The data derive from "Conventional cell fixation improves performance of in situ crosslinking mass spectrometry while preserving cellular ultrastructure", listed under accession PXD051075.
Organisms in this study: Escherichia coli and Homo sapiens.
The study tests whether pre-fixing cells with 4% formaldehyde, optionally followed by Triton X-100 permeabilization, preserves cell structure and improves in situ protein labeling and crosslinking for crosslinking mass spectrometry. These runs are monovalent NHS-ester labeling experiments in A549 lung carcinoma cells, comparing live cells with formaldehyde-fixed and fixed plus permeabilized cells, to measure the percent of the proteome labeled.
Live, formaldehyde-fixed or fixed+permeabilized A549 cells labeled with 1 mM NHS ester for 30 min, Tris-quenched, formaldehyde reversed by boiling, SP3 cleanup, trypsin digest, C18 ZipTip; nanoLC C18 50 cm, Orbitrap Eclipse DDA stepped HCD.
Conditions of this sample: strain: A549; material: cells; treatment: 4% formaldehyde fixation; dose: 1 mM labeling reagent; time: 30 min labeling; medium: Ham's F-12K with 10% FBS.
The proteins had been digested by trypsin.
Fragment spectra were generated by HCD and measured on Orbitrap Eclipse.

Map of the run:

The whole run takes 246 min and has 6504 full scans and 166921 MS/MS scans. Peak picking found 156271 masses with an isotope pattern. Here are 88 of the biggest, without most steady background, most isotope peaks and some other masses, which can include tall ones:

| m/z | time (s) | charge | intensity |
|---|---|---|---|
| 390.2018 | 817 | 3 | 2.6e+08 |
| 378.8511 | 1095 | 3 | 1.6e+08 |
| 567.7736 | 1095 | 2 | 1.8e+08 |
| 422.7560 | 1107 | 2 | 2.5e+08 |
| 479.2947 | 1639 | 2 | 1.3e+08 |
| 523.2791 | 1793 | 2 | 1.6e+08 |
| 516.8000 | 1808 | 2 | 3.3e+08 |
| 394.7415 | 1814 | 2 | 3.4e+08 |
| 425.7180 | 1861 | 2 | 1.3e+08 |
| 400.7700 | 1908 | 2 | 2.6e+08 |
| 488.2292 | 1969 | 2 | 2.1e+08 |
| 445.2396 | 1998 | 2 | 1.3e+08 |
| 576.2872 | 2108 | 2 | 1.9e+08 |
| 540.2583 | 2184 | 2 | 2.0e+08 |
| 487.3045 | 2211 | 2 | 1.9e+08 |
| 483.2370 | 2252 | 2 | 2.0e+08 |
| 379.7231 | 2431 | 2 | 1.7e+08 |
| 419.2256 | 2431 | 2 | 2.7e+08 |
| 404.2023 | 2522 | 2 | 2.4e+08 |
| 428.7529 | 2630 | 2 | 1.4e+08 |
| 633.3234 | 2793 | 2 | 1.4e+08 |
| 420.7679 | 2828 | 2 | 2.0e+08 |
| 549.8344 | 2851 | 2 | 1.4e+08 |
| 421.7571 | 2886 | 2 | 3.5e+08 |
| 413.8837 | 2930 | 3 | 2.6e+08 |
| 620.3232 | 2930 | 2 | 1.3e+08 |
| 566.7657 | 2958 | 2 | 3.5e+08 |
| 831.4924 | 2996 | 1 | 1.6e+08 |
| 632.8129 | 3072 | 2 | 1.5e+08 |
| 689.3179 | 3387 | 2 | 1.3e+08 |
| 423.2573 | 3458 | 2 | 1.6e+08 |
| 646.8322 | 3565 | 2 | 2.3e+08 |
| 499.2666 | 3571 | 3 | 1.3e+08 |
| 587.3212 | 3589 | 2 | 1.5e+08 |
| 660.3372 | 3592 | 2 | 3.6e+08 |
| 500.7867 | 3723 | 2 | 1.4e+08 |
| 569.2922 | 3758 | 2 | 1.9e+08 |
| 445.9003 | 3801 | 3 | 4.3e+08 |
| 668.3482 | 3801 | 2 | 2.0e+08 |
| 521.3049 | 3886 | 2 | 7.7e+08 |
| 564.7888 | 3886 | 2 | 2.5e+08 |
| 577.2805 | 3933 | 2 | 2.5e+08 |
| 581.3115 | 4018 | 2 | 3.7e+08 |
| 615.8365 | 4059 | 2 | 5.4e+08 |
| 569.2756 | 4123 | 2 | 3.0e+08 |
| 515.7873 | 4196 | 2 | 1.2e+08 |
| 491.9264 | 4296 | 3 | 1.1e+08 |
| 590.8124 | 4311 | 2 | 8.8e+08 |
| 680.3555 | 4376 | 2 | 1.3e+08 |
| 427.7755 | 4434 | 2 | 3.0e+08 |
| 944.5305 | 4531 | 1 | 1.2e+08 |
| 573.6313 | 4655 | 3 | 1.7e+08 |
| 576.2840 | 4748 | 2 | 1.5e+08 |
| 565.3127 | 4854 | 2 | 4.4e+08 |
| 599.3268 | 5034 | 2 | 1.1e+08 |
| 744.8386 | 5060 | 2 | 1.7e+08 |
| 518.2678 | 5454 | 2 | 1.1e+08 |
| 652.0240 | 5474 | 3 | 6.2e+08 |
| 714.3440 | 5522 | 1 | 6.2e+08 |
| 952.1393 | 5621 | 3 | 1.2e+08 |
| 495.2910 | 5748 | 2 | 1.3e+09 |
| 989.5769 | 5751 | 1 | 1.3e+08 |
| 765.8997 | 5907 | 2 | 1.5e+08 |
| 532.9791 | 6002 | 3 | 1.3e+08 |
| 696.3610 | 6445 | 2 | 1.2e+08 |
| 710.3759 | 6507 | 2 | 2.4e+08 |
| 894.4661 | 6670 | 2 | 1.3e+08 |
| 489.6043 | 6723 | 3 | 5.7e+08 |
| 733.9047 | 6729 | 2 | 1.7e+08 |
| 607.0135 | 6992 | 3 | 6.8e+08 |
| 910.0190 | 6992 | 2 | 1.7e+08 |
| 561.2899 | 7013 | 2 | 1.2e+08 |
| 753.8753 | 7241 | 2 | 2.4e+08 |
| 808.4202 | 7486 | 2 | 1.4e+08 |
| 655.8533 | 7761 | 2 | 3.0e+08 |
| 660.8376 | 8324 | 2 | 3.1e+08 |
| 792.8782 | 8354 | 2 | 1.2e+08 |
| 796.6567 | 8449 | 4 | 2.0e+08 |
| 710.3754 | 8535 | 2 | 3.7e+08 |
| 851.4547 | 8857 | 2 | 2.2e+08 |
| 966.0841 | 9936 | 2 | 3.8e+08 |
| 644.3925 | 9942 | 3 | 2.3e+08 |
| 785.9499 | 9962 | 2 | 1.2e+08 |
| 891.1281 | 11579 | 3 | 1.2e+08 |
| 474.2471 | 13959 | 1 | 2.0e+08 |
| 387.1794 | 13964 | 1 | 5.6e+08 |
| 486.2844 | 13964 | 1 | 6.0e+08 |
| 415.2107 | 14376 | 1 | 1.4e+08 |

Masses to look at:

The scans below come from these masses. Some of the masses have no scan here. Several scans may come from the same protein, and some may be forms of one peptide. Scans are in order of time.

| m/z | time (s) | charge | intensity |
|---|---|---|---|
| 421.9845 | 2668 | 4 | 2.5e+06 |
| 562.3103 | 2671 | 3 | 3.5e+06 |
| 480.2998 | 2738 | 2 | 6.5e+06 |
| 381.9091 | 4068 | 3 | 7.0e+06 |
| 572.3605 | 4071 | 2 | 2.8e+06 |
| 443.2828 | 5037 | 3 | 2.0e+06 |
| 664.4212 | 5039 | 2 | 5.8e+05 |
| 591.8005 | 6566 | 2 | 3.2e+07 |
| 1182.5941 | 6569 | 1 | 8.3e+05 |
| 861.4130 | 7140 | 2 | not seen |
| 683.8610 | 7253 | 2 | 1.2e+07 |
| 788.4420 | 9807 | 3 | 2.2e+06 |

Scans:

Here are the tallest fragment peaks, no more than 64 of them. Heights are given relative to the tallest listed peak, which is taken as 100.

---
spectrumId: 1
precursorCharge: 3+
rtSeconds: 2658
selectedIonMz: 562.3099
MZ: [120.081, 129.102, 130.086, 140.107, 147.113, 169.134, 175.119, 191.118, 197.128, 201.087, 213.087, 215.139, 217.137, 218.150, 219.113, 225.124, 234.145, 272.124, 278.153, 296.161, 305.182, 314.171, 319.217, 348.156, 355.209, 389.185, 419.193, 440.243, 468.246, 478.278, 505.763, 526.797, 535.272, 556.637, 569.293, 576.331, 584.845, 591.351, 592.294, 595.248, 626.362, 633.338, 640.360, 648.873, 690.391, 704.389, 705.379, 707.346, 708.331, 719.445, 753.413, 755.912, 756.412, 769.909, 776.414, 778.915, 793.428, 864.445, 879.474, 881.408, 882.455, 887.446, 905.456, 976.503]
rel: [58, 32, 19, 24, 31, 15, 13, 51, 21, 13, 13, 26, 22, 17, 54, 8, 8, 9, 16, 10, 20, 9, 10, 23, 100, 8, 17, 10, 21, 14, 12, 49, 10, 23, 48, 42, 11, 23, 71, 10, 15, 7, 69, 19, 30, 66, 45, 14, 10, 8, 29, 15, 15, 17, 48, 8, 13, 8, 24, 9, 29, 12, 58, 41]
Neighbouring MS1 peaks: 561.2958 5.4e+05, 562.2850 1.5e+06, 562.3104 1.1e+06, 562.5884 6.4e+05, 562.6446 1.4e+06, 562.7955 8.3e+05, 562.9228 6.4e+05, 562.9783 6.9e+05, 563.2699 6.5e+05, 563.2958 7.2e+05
Ions assigned: 129.102 = y1-H2O; 130.086 = y1-NH3; 147.113 = y1; 278.153 = y2; 355.209 = b5²⁺; 389.185 = y3-NH3; 526.797 = b8²⁺; 556.637 = precursor-NH3³⁺; 576.331 = b9²⁺; 633.338 = y5; 640.360 = b10²⁺; 704.389 = b11²⁺; 755.912 = y12-H2O²⁺; 756.412 = y12-H2O²⁺+i; 769.909 = b12²⁺; 793.428 = b6-NH3
First choice: RRK[+56.0262]PDTIEVQQMK (confidence 90%)
Source protein: Moesin (MSN, P26038) (or a close relative)

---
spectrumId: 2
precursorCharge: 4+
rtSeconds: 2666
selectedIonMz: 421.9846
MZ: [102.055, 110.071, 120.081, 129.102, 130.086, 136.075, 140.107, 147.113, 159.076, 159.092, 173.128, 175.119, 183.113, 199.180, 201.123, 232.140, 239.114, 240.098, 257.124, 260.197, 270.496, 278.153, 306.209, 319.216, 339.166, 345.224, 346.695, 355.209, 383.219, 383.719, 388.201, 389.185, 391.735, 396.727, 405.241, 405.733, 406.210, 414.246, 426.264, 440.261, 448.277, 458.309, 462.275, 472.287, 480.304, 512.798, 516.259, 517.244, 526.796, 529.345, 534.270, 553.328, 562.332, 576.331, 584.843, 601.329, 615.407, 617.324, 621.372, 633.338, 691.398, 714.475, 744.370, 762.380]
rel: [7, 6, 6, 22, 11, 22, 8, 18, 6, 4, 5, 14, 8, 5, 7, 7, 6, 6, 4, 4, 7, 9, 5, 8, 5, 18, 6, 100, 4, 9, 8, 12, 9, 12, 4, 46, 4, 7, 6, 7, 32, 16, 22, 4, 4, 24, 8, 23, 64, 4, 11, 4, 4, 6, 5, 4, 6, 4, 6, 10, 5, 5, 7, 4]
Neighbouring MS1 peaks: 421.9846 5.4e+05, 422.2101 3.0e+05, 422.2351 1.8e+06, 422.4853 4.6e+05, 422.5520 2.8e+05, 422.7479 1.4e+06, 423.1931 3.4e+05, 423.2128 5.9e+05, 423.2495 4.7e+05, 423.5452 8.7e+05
Same neutral mass as scan 1, at another charge and at about the same time. Recurring here: scan 1's b5²⁺, b8²⁺, b9²⁺, y1, y2 and y5.
Ions assigned: 102.055 = imm. E; 129.102 = y1-H2O; 130.086 = y1-NH3; 147.113 = y1; 257.124 = internal QQ; 278.153 = y2; 346.695 = b5-NH3²⁺; 355.209 = b5²⁺; 388.201 = y3-H2O; 389.185 = y3-NH3; 396.727 = b6-H2O²⁺; 405.733 = b6²⁺; 406.210 = y3; 462.275 = b7²⁺; 480.304 = b3-NH3; 516.259 = y4-H2O; 517.244 = y4-NH3; 526.796 = b8²⁺; 534.270 = y4; 576.331 = b9²⁺; 633.338 = y5; 691.398 = b5-H2O; 744.370 = y6-H2O; 762.380 = y6
First choice: RRK[+56.0262]PDTIEVQQMK (confidence 85%)
Source protein: Moesin (MSN, P26038) (or a close relative)

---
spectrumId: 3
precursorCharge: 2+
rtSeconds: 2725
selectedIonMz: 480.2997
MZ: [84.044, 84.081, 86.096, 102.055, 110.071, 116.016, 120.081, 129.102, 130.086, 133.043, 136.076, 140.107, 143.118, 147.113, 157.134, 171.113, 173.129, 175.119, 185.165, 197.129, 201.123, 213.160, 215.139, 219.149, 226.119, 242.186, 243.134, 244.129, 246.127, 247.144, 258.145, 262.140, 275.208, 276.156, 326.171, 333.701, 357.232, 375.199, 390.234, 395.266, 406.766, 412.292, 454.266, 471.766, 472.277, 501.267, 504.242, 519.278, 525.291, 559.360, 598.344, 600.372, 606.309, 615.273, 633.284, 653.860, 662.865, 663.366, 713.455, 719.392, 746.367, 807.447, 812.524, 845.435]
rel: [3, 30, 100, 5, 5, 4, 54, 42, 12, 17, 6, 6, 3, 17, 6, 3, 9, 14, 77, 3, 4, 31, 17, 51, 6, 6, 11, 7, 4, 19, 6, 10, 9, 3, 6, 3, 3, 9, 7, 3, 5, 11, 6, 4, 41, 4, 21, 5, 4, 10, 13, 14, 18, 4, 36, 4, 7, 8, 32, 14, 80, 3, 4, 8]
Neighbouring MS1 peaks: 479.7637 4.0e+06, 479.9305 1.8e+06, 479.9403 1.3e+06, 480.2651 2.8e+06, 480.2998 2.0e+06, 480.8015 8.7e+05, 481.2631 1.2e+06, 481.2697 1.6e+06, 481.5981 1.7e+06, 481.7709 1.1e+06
Ions assigned: 84.081 = imm. K-NH3; 86.096 = imm. L/I; 120.081 = imm. F; 129.102 = y1-H2O; 130.086 = y1-NH3; 147.113 = y1; 219.149 = a2; 244.129 = y2-H2O; 247.144 = b2; 262.140 = y2; 326.171 = internal PID; 357.232 = y6²⁺; 406.766 = y7²⁺; 454.266 = y4-H2O; 472.277 = y4; 600.372 = y5; 713.455 = y6; 812.524 = y7
First choice: FVIKPIDK (confidence 99%)
Source protein: Moesin (MSN, P26038) (or a close relative)
Apparently also in the isolation window: KAVLFC[+57.0215]LSEDKK (3+, m/z 479.93): 275.208 = y2; 390.234 = y3; 412.292 = b4; 519.278 = y4; 559.360 = b5; 606.309 = y5; 719.392 = b6

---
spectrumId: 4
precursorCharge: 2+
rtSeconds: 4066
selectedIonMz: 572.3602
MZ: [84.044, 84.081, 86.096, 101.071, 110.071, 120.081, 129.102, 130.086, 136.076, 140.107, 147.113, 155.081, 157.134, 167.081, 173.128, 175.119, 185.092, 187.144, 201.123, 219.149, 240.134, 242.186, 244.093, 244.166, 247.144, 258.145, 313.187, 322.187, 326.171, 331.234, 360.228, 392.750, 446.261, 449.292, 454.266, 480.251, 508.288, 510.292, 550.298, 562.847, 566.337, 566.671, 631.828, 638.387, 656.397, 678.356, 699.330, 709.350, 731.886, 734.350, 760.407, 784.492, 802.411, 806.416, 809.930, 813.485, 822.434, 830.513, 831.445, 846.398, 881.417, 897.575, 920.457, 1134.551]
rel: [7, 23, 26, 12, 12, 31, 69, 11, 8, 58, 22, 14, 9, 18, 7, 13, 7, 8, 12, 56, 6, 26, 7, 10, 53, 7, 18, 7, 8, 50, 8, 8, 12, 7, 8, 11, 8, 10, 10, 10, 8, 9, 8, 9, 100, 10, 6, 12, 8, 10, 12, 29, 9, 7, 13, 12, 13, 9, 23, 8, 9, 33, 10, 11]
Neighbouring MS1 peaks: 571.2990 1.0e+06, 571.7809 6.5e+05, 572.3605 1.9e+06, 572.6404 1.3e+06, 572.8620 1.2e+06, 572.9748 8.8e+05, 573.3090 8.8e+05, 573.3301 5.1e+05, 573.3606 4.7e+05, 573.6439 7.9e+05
Against scan 3, the neutral mass is about 184.12 Da heavier. Recurring here: scan 3's b2 and y1. Shifted by that mass, divided by the ion's charge: scan 3's y2 to 446.261 (y3 here), y4 to 656.397 (y5 here), y5 to 784.492 (y6 here), y6 to 897.575 (y7 here), y6²⁺ to 449.292 (y7²⁺ here).
Ions assigned: 84.081 = imm. K-NH3; 86.096 = imm. L/I; 120.081 = imm. F; 129.102 = y1-H2O; 130.086 = y1-NH3; 147.113 = y1; 219.149 = a2; 242.186 = internal IK; 247.144 = b2; 326.171 = internal PID; 331.234 = y2; 360.228 = b3; 392.750 = y6²⁺; 446.261 = y3; 449.292 = y7²⁺; 454.266 = internal KPID; 510.292 = internal PIDK[+56.0262]; 638.387 = y5-H2O; 656.397 = y5; 784.492 = y6; 813.485 = b7; 897.575 = y7
First choice: FVIKPIDK[+56.0262]K (confidence 90%)
Source protein: Moesin (MSN, P26038) (or a close relative)

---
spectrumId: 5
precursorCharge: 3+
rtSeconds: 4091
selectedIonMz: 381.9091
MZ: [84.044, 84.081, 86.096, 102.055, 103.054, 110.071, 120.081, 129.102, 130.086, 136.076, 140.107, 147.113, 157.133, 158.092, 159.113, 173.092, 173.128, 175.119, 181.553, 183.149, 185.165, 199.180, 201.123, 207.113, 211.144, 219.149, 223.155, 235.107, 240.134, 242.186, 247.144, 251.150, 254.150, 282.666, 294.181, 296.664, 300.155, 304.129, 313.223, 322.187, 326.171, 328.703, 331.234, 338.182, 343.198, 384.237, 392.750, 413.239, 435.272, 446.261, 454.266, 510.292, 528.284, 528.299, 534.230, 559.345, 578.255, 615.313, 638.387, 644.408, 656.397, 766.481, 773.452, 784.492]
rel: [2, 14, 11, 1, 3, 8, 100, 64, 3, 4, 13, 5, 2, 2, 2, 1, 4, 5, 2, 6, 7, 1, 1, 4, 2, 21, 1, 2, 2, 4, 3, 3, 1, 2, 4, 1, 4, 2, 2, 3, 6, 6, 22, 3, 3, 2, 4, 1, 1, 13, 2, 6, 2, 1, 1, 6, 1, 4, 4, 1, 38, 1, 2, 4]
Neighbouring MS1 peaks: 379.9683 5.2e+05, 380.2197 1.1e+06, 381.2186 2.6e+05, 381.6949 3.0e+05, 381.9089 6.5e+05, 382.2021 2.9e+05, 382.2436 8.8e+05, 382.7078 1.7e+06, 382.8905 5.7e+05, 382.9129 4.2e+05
Same neutral mass as scan 4, at another charge and at about the same time. Shared peaks include scan 4's b2, y1, y2, y3, y5, y6 and y6²⁺.
Ions assigned: 84.081 = imm. K-NH3; 86.096 = imm. L/I; 120.081 = imm. F; 129.102 = y1-H2O; 130.086 = y1-NH3; 147.113 = y1; 183.149 = internal PI-CO; 211.144 = internal PI; 219.149 = a2; 242.186 = internal IK; 247.144 = b2; 300.155 = internal DK[+56.0262]; 313.223 = y2-H2O; 326.171 = internal PID; 328.703 = y5²⁺; 331.234 = y2; 384.237 = y6-NH3²⁺; 392.750 = y6²⁺; 413.239 = internal IDK[+56.0262]; 446.261 = y3; 454.266 = internal KPID; 510.292 = internal PIDK[+56.0262]; 559.345 = y4; 638.387 = y5-H2O; 656.397 = y5; 766.481 = y6-H2O; 784.492 = y6
First choice: FVIKPIDK[+56.0262]K (confidence 90%)
Source protein: Moesin (MSN, P26038) (or a close relative)

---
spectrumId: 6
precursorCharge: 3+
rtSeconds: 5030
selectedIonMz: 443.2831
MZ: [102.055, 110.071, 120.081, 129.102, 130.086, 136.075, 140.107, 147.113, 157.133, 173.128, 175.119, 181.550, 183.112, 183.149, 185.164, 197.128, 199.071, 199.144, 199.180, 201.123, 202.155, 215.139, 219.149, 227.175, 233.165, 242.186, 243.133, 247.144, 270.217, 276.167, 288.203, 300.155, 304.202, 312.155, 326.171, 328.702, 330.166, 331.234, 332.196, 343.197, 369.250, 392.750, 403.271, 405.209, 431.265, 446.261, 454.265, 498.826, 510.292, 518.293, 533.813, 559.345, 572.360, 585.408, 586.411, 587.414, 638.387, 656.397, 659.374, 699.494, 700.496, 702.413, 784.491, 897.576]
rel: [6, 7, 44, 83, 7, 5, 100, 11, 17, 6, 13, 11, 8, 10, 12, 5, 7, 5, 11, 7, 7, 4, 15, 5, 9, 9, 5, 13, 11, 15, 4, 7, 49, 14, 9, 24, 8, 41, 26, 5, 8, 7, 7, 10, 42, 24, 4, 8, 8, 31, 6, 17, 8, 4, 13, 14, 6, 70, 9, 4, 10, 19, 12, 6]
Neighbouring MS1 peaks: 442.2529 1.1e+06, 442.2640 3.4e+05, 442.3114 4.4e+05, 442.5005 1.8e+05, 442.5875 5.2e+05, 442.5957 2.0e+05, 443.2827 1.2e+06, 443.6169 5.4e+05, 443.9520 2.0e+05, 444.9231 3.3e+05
Against scan 4, the neutral mass is about 184.12 Da heavier. Shared peaks include that scan's y1, y2, y3, y5, y6, y6²⁺ and y7. Shifted by that mass: that scan's b2 to 431.265 (b3 here).
Ions assigned: 120.081 = imm. F; 129.102 = y1-H2O; 130.086 = y1-NH3; 147.113 = y1; 157.133 = a1; 219.149 = internal FV-CO; 242.186 = internal IK; 247.144 = internal FV; 300.155 = internal DK[+56.0262]; 304.202 = a2; 326.171 = internal PID; 328.702 = y5²⁺; 331.234 = y2; 332.196 = b2; 392.750 = y6²⁺; 403.271 = a3; 431.265 = b3; 446.261 = y3; 454.265 = internal KPID; 498.826 = y8²⁺; 510.292 = internal PIDK[+56.0262]; 559.345 = y4; 572.360 = y9²⁺; 638.387 = y5-H2O; 656.397 = y5; 784.491 = y6; 897.576 = y7
First choice: K[+56.0262]FVIKPIDK[+56.0262]K (confidence 85%)
Source protein: Moesin (MSN, P26038) (or a close relative)

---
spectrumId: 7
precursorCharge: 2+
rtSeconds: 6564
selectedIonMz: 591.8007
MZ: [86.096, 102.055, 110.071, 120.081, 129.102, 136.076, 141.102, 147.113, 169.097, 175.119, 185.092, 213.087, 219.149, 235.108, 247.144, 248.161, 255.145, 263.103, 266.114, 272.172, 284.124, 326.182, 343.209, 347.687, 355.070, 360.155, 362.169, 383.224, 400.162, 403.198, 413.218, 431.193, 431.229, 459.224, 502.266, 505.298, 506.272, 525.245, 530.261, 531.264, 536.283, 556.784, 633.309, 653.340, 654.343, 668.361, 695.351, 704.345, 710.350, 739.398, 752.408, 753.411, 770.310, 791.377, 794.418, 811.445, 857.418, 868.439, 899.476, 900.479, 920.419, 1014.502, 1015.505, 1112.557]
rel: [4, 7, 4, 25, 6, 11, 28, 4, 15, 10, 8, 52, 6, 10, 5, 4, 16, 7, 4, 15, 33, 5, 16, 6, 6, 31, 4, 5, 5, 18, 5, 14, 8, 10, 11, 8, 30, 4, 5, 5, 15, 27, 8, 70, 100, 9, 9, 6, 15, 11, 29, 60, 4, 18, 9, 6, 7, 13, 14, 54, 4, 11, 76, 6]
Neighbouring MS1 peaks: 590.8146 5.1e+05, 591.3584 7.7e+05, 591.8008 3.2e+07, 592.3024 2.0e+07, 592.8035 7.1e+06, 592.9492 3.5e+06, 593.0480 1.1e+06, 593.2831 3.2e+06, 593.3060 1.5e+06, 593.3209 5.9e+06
Ions assigned: 120.081 = imm. F; 136.076 = imm. Y; 141.102 = a2; 169.097 = b2; 175.119 = y1; 255.145 = y2-NH3; 266.114 = b3-H2O; 272.172 = y2; 284.124 = b3; 326.182 = y3-NH3; 343.209 = y3; 360.155 = internal PDF; 362.169 = internal DFV; 403.198 = a4; 431.193 = b4; 459.224 = internal PDFV; 502.266 = a5; 506.272 = y4; 530.261 = b5; 653.340 = y5; 752.408 = y6; 899.476 = y7; 1014.502 = y8
First choice: APDFVFYAPR (confidence 99%)
Source protein: Moesin (MSN, P26038) (or a close relative)

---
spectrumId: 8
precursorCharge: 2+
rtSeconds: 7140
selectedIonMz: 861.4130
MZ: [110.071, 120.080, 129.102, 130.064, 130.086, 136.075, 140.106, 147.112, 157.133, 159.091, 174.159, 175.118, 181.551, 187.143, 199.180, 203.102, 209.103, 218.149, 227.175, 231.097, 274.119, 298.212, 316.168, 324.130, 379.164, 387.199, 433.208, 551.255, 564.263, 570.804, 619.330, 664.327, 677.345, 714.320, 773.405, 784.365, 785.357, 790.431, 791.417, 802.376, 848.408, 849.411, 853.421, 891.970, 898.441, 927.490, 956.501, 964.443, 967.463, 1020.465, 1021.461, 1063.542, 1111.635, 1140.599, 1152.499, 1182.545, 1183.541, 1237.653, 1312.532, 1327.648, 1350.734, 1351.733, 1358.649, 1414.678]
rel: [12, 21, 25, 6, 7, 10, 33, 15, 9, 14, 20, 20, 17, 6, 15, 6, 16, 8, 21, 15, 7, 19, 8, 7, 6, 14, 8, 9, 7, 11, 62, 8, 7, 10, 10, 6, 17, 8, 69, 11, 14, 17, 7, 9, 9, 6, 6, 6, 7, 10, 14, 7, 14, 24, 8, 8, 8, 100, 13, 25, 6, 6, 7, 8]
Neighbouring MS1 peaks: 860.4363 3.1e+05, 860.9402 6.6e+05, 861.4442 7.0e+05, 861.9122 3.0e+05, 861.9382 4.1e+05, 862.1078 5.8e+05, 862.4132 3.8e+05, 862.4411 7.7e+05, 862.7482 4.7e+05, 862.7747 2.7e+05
Ions assigned: 110.071 = imm. H; 136.075 = imm. Y; 175.118 = y1; 199.180 = a2; 227.175 = b2; 298.212 = b3; 848.408 = y6
First choice: ILALC[+57.0215]MGN[+0.9840]HELYMR (confidence 65%)
Source protein: Moesin (MSN, P26038) (or a close relative), if the peptide is right

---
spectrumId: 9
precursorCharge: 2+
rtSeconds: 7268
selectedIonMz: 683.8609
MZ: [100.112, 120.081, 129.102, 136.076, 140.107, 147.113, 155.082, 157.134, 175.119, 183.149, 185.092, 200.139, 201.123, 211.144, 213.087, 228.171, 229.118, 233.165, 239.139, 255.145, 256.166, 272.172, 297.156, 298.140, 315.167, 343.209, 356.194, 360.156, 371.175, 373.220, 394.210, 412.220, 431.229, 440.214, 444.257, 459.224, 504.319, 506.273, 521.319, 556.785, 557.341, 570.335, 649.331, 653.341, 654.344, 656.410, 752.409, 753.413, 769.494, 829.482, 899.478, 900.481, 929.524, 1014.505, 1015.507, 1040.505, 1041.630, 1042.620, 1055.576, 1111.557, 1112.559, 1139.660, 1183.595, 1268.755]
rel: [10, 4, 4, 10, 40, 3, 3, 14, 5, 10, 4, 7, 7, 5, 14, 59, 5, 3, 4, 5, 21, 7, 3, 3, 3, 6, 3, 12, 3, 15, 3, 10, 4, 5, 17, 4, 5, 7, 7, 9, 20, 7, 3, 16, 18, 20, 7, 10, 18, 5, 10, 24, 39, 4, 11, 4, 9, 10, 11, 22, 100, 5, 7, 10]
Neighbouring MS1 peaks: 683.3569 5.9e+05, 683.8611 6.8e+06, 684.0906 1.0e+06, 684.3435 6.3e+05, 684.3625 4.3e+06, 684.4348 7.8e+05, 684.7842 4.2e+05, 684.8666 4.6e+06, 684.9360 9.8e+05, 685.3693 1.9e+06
Compared with scan 7, the neutral mass is about 184.12 Da heavier. Shared peaks include that scan's y1, y2, y3, y4, y5, y6, y7 and y8.
Ions assigned: 120.081 = imm. F; 136.076 = imm. Y; 157.134 = a1; 175.119 = y1; 228.171 = a2; 239.139 = b2-NH3; 255.145 = y2-NH3; 256.166 = b2; 272.172 = y2; 343.209 = y3; 360.156 = internal PDF; 394.210 = internal FVF; 431.229 = b7²⁺; 459.224 = internal PDFV; 506.273 = y4; 653.341 = y5; 752.409 = y6; 899.478 = y7; 1014.505 = y8; 1111.557 = y9
First choice: K[+56.0262]APDFVFYAPR (confidence 70%)
Source protein: Moesin (MSN, P26038) (or a close relative), if the peptide is right

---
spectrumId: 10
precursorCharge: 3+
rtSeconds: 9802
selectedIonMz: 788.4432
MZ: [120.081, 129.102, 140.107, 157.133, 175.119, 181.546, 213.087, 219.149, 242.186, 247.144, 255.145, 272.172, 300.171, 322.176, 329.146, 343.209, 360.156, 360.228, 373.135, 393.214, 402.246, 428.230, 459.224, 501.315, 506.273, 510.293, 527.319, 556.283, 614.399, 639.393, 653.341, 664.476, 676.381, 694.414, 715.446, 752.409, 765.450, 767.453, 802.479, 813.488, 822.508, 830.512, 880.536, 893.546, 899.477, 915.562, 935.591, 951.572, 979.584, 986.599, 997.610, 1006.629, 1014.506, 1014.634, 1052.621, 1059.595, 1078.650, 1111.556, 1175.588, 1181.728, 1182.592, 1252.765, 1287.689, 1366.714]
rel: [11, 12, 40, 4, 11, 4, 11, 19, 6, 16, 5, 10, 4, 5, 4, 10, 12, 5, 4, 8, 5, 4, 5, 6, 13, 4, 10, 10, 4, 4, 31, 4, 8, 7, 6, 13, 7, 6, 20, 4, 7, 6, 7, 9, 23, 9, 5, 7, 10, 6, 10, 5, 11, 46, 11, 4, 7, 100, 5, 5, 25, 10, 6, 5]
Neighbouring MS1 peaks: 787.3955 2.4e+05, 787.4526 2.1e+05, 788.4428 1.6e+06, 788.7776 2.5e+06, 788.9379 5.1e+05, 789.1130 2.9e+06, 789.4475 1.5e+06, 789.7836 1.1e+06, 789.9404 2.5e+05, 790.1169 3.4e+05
Compared with scan 4, this peptide measures about 1219.60 Da heavier. Recurring here: scan 4's b2, b3 and b7. Moved by the same mass: scan 4's y1 to 1366.714 (y11 here).
Ions assigned: 120.081 = imm. F; 175.119 = y1; 213.087 = internal PD; 219.149 = a2; 242.186 = internal IK; 247.144 = b2; 255.145 = y2-NH3; 272.172 = y2; 343.209 = y3; 360.156 = internal PDF; 360.228 = b3; 459.224 = internal PDFV; 506.273 = y4; 510.293 = internal PIDK[+56.0262]; 556.283 = y9²⁺; 653.341 = y5; 694.414 = internal PIDK[+56.0262]K[+56.0262]; 752.409 = y6; 765.450 = internal PIDK[+56.0262]K[+56.0262]A; 813.488 = b7; 899.477 = y7; 997.610 = b8; 1014.506 = y8; 1111.556 = y9; 1181.728 = b9; 1182.592 = y10; 1252.765 = b10; 1366.714 = y11
First choice: FVIKPIDK[+56.0262]K[+56.0262]APDFVFYAPR (confidence 90%)
Source protein: Moesin (MSN, P26038) (or a close relative)

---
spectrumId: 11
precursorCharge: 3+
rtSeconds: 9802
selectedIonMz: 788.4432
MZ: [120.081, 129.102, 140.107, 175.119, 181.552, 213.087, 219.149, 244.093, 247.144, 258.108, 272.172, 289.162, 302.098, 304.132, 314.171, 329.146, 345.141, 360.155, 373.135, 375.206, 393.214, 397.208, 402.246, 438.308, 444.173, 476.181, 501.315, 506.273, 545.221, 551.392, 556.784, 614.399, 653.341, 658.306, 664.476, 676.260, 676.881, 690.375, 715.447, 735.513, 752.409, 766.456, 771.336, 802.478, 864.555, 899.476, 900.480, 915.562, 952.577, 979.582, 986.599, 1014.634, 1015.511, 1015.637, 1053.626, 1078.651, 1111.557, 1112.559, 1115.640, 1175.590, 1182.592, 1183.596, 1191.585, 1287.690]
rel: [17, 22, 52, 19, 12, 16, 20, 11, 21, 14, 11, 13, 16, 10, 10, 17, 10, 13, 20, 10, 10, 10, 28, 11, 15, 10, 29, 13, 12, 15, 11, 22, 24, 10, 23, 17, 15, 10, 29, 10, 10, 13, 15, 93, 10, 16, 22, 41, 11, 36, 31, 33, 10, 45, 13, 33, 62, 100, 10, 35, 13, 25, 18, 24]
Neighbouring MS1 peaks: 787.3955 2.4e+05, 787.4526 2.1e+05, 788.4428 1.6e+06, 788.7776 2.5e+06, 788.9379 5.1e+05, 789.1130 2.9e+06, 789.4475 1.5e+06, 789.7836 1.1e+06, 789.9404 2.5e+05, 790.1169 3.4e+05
The same precursor as scan 10 and at about the same time. Shared peaks include scan 10's y1, y2, y4, y5, y6, y7, y9 and y10.
Ions assigned: 120.081 = imm. F; 175.119 = y1; 219.149 = a2; 247.144 = b2; 272.172 = y2; 506.273 = y4; 653.341 = y5; 752.409 = y6; 899.476 = y7; 1111.557 = y9; 1182.592 = y10
First choice: FVIKPIDK[+56.0262]K[+56.0262]APDFVFYAPR (confidence 65%); else FVIK[+56.0262]PIDKK[+56.0262]APDFVFYAPR (confidence 10%); else FVIK[+56.0262]PIDK[+56.0262]KAPDFVFYAPR (confidence 10%)
The doubt is over which residue is modified.
Source protein: Moesin (MSN, P26038) (or a close relative)

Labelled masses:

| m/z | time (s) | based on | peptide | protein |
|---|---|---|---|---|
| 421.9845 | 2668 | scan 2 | RRK[+56.0262]PDTIEVQQMK | MSN (or a close relative) |
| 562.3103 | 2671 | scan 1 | RRK[+56.0262]PDTIEVQQMK | MSN (or a close relative) |
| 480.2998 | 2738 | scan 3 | FVIKPIDK | MSN (or a close relative) |
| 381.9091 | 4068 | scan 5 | FVIKPIDK[+56.0262]K | MSN (or a close relative) |
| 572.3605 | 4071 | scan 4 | FVIKPIDK[+56.0262]K | MSN (or a close relative) |
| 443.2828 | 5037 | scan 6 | K[+56.0262]FVIKPIDK[+56.0262]K | MSN (or a close relative) |
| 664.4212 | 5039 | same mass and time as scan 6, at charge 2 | K[+56.0262]FVIKPIDK[+56.0262]K | MSN (or a close relative) |
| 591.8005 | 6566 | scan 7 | APDFVFYAPR | MSN (or a close relative) |
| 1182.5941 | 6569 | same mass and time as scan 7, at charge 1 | APDFVFYAPR | MSN (or a close relative) |
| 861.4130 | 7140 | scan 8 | ILALC[+57.0215]MGN[+0.9840]HELYMR (uncertain) | MSN (or a close relative), if the peptide is right |
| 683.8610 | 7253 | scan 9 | K[+56.0262]APDFVFYAPR (uncertain) | MSN (or a close relative), if the peptide is right |
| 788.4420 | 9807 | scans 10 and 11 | FVIKPIDK[+56.0262]K[+56.0262]APDFVFYAPR | MSN (or a close relative) |

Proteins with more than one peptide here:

- Scans 1, 2, 3, 4, 5, 6, 7, 10 and 11: 6 peptides of Moesin (MSN, P26038). These scans cover residues 254-273 and 294-306 of its 577 residues. Each could also come from a close relative. Scans 8 and 9 may belong here too.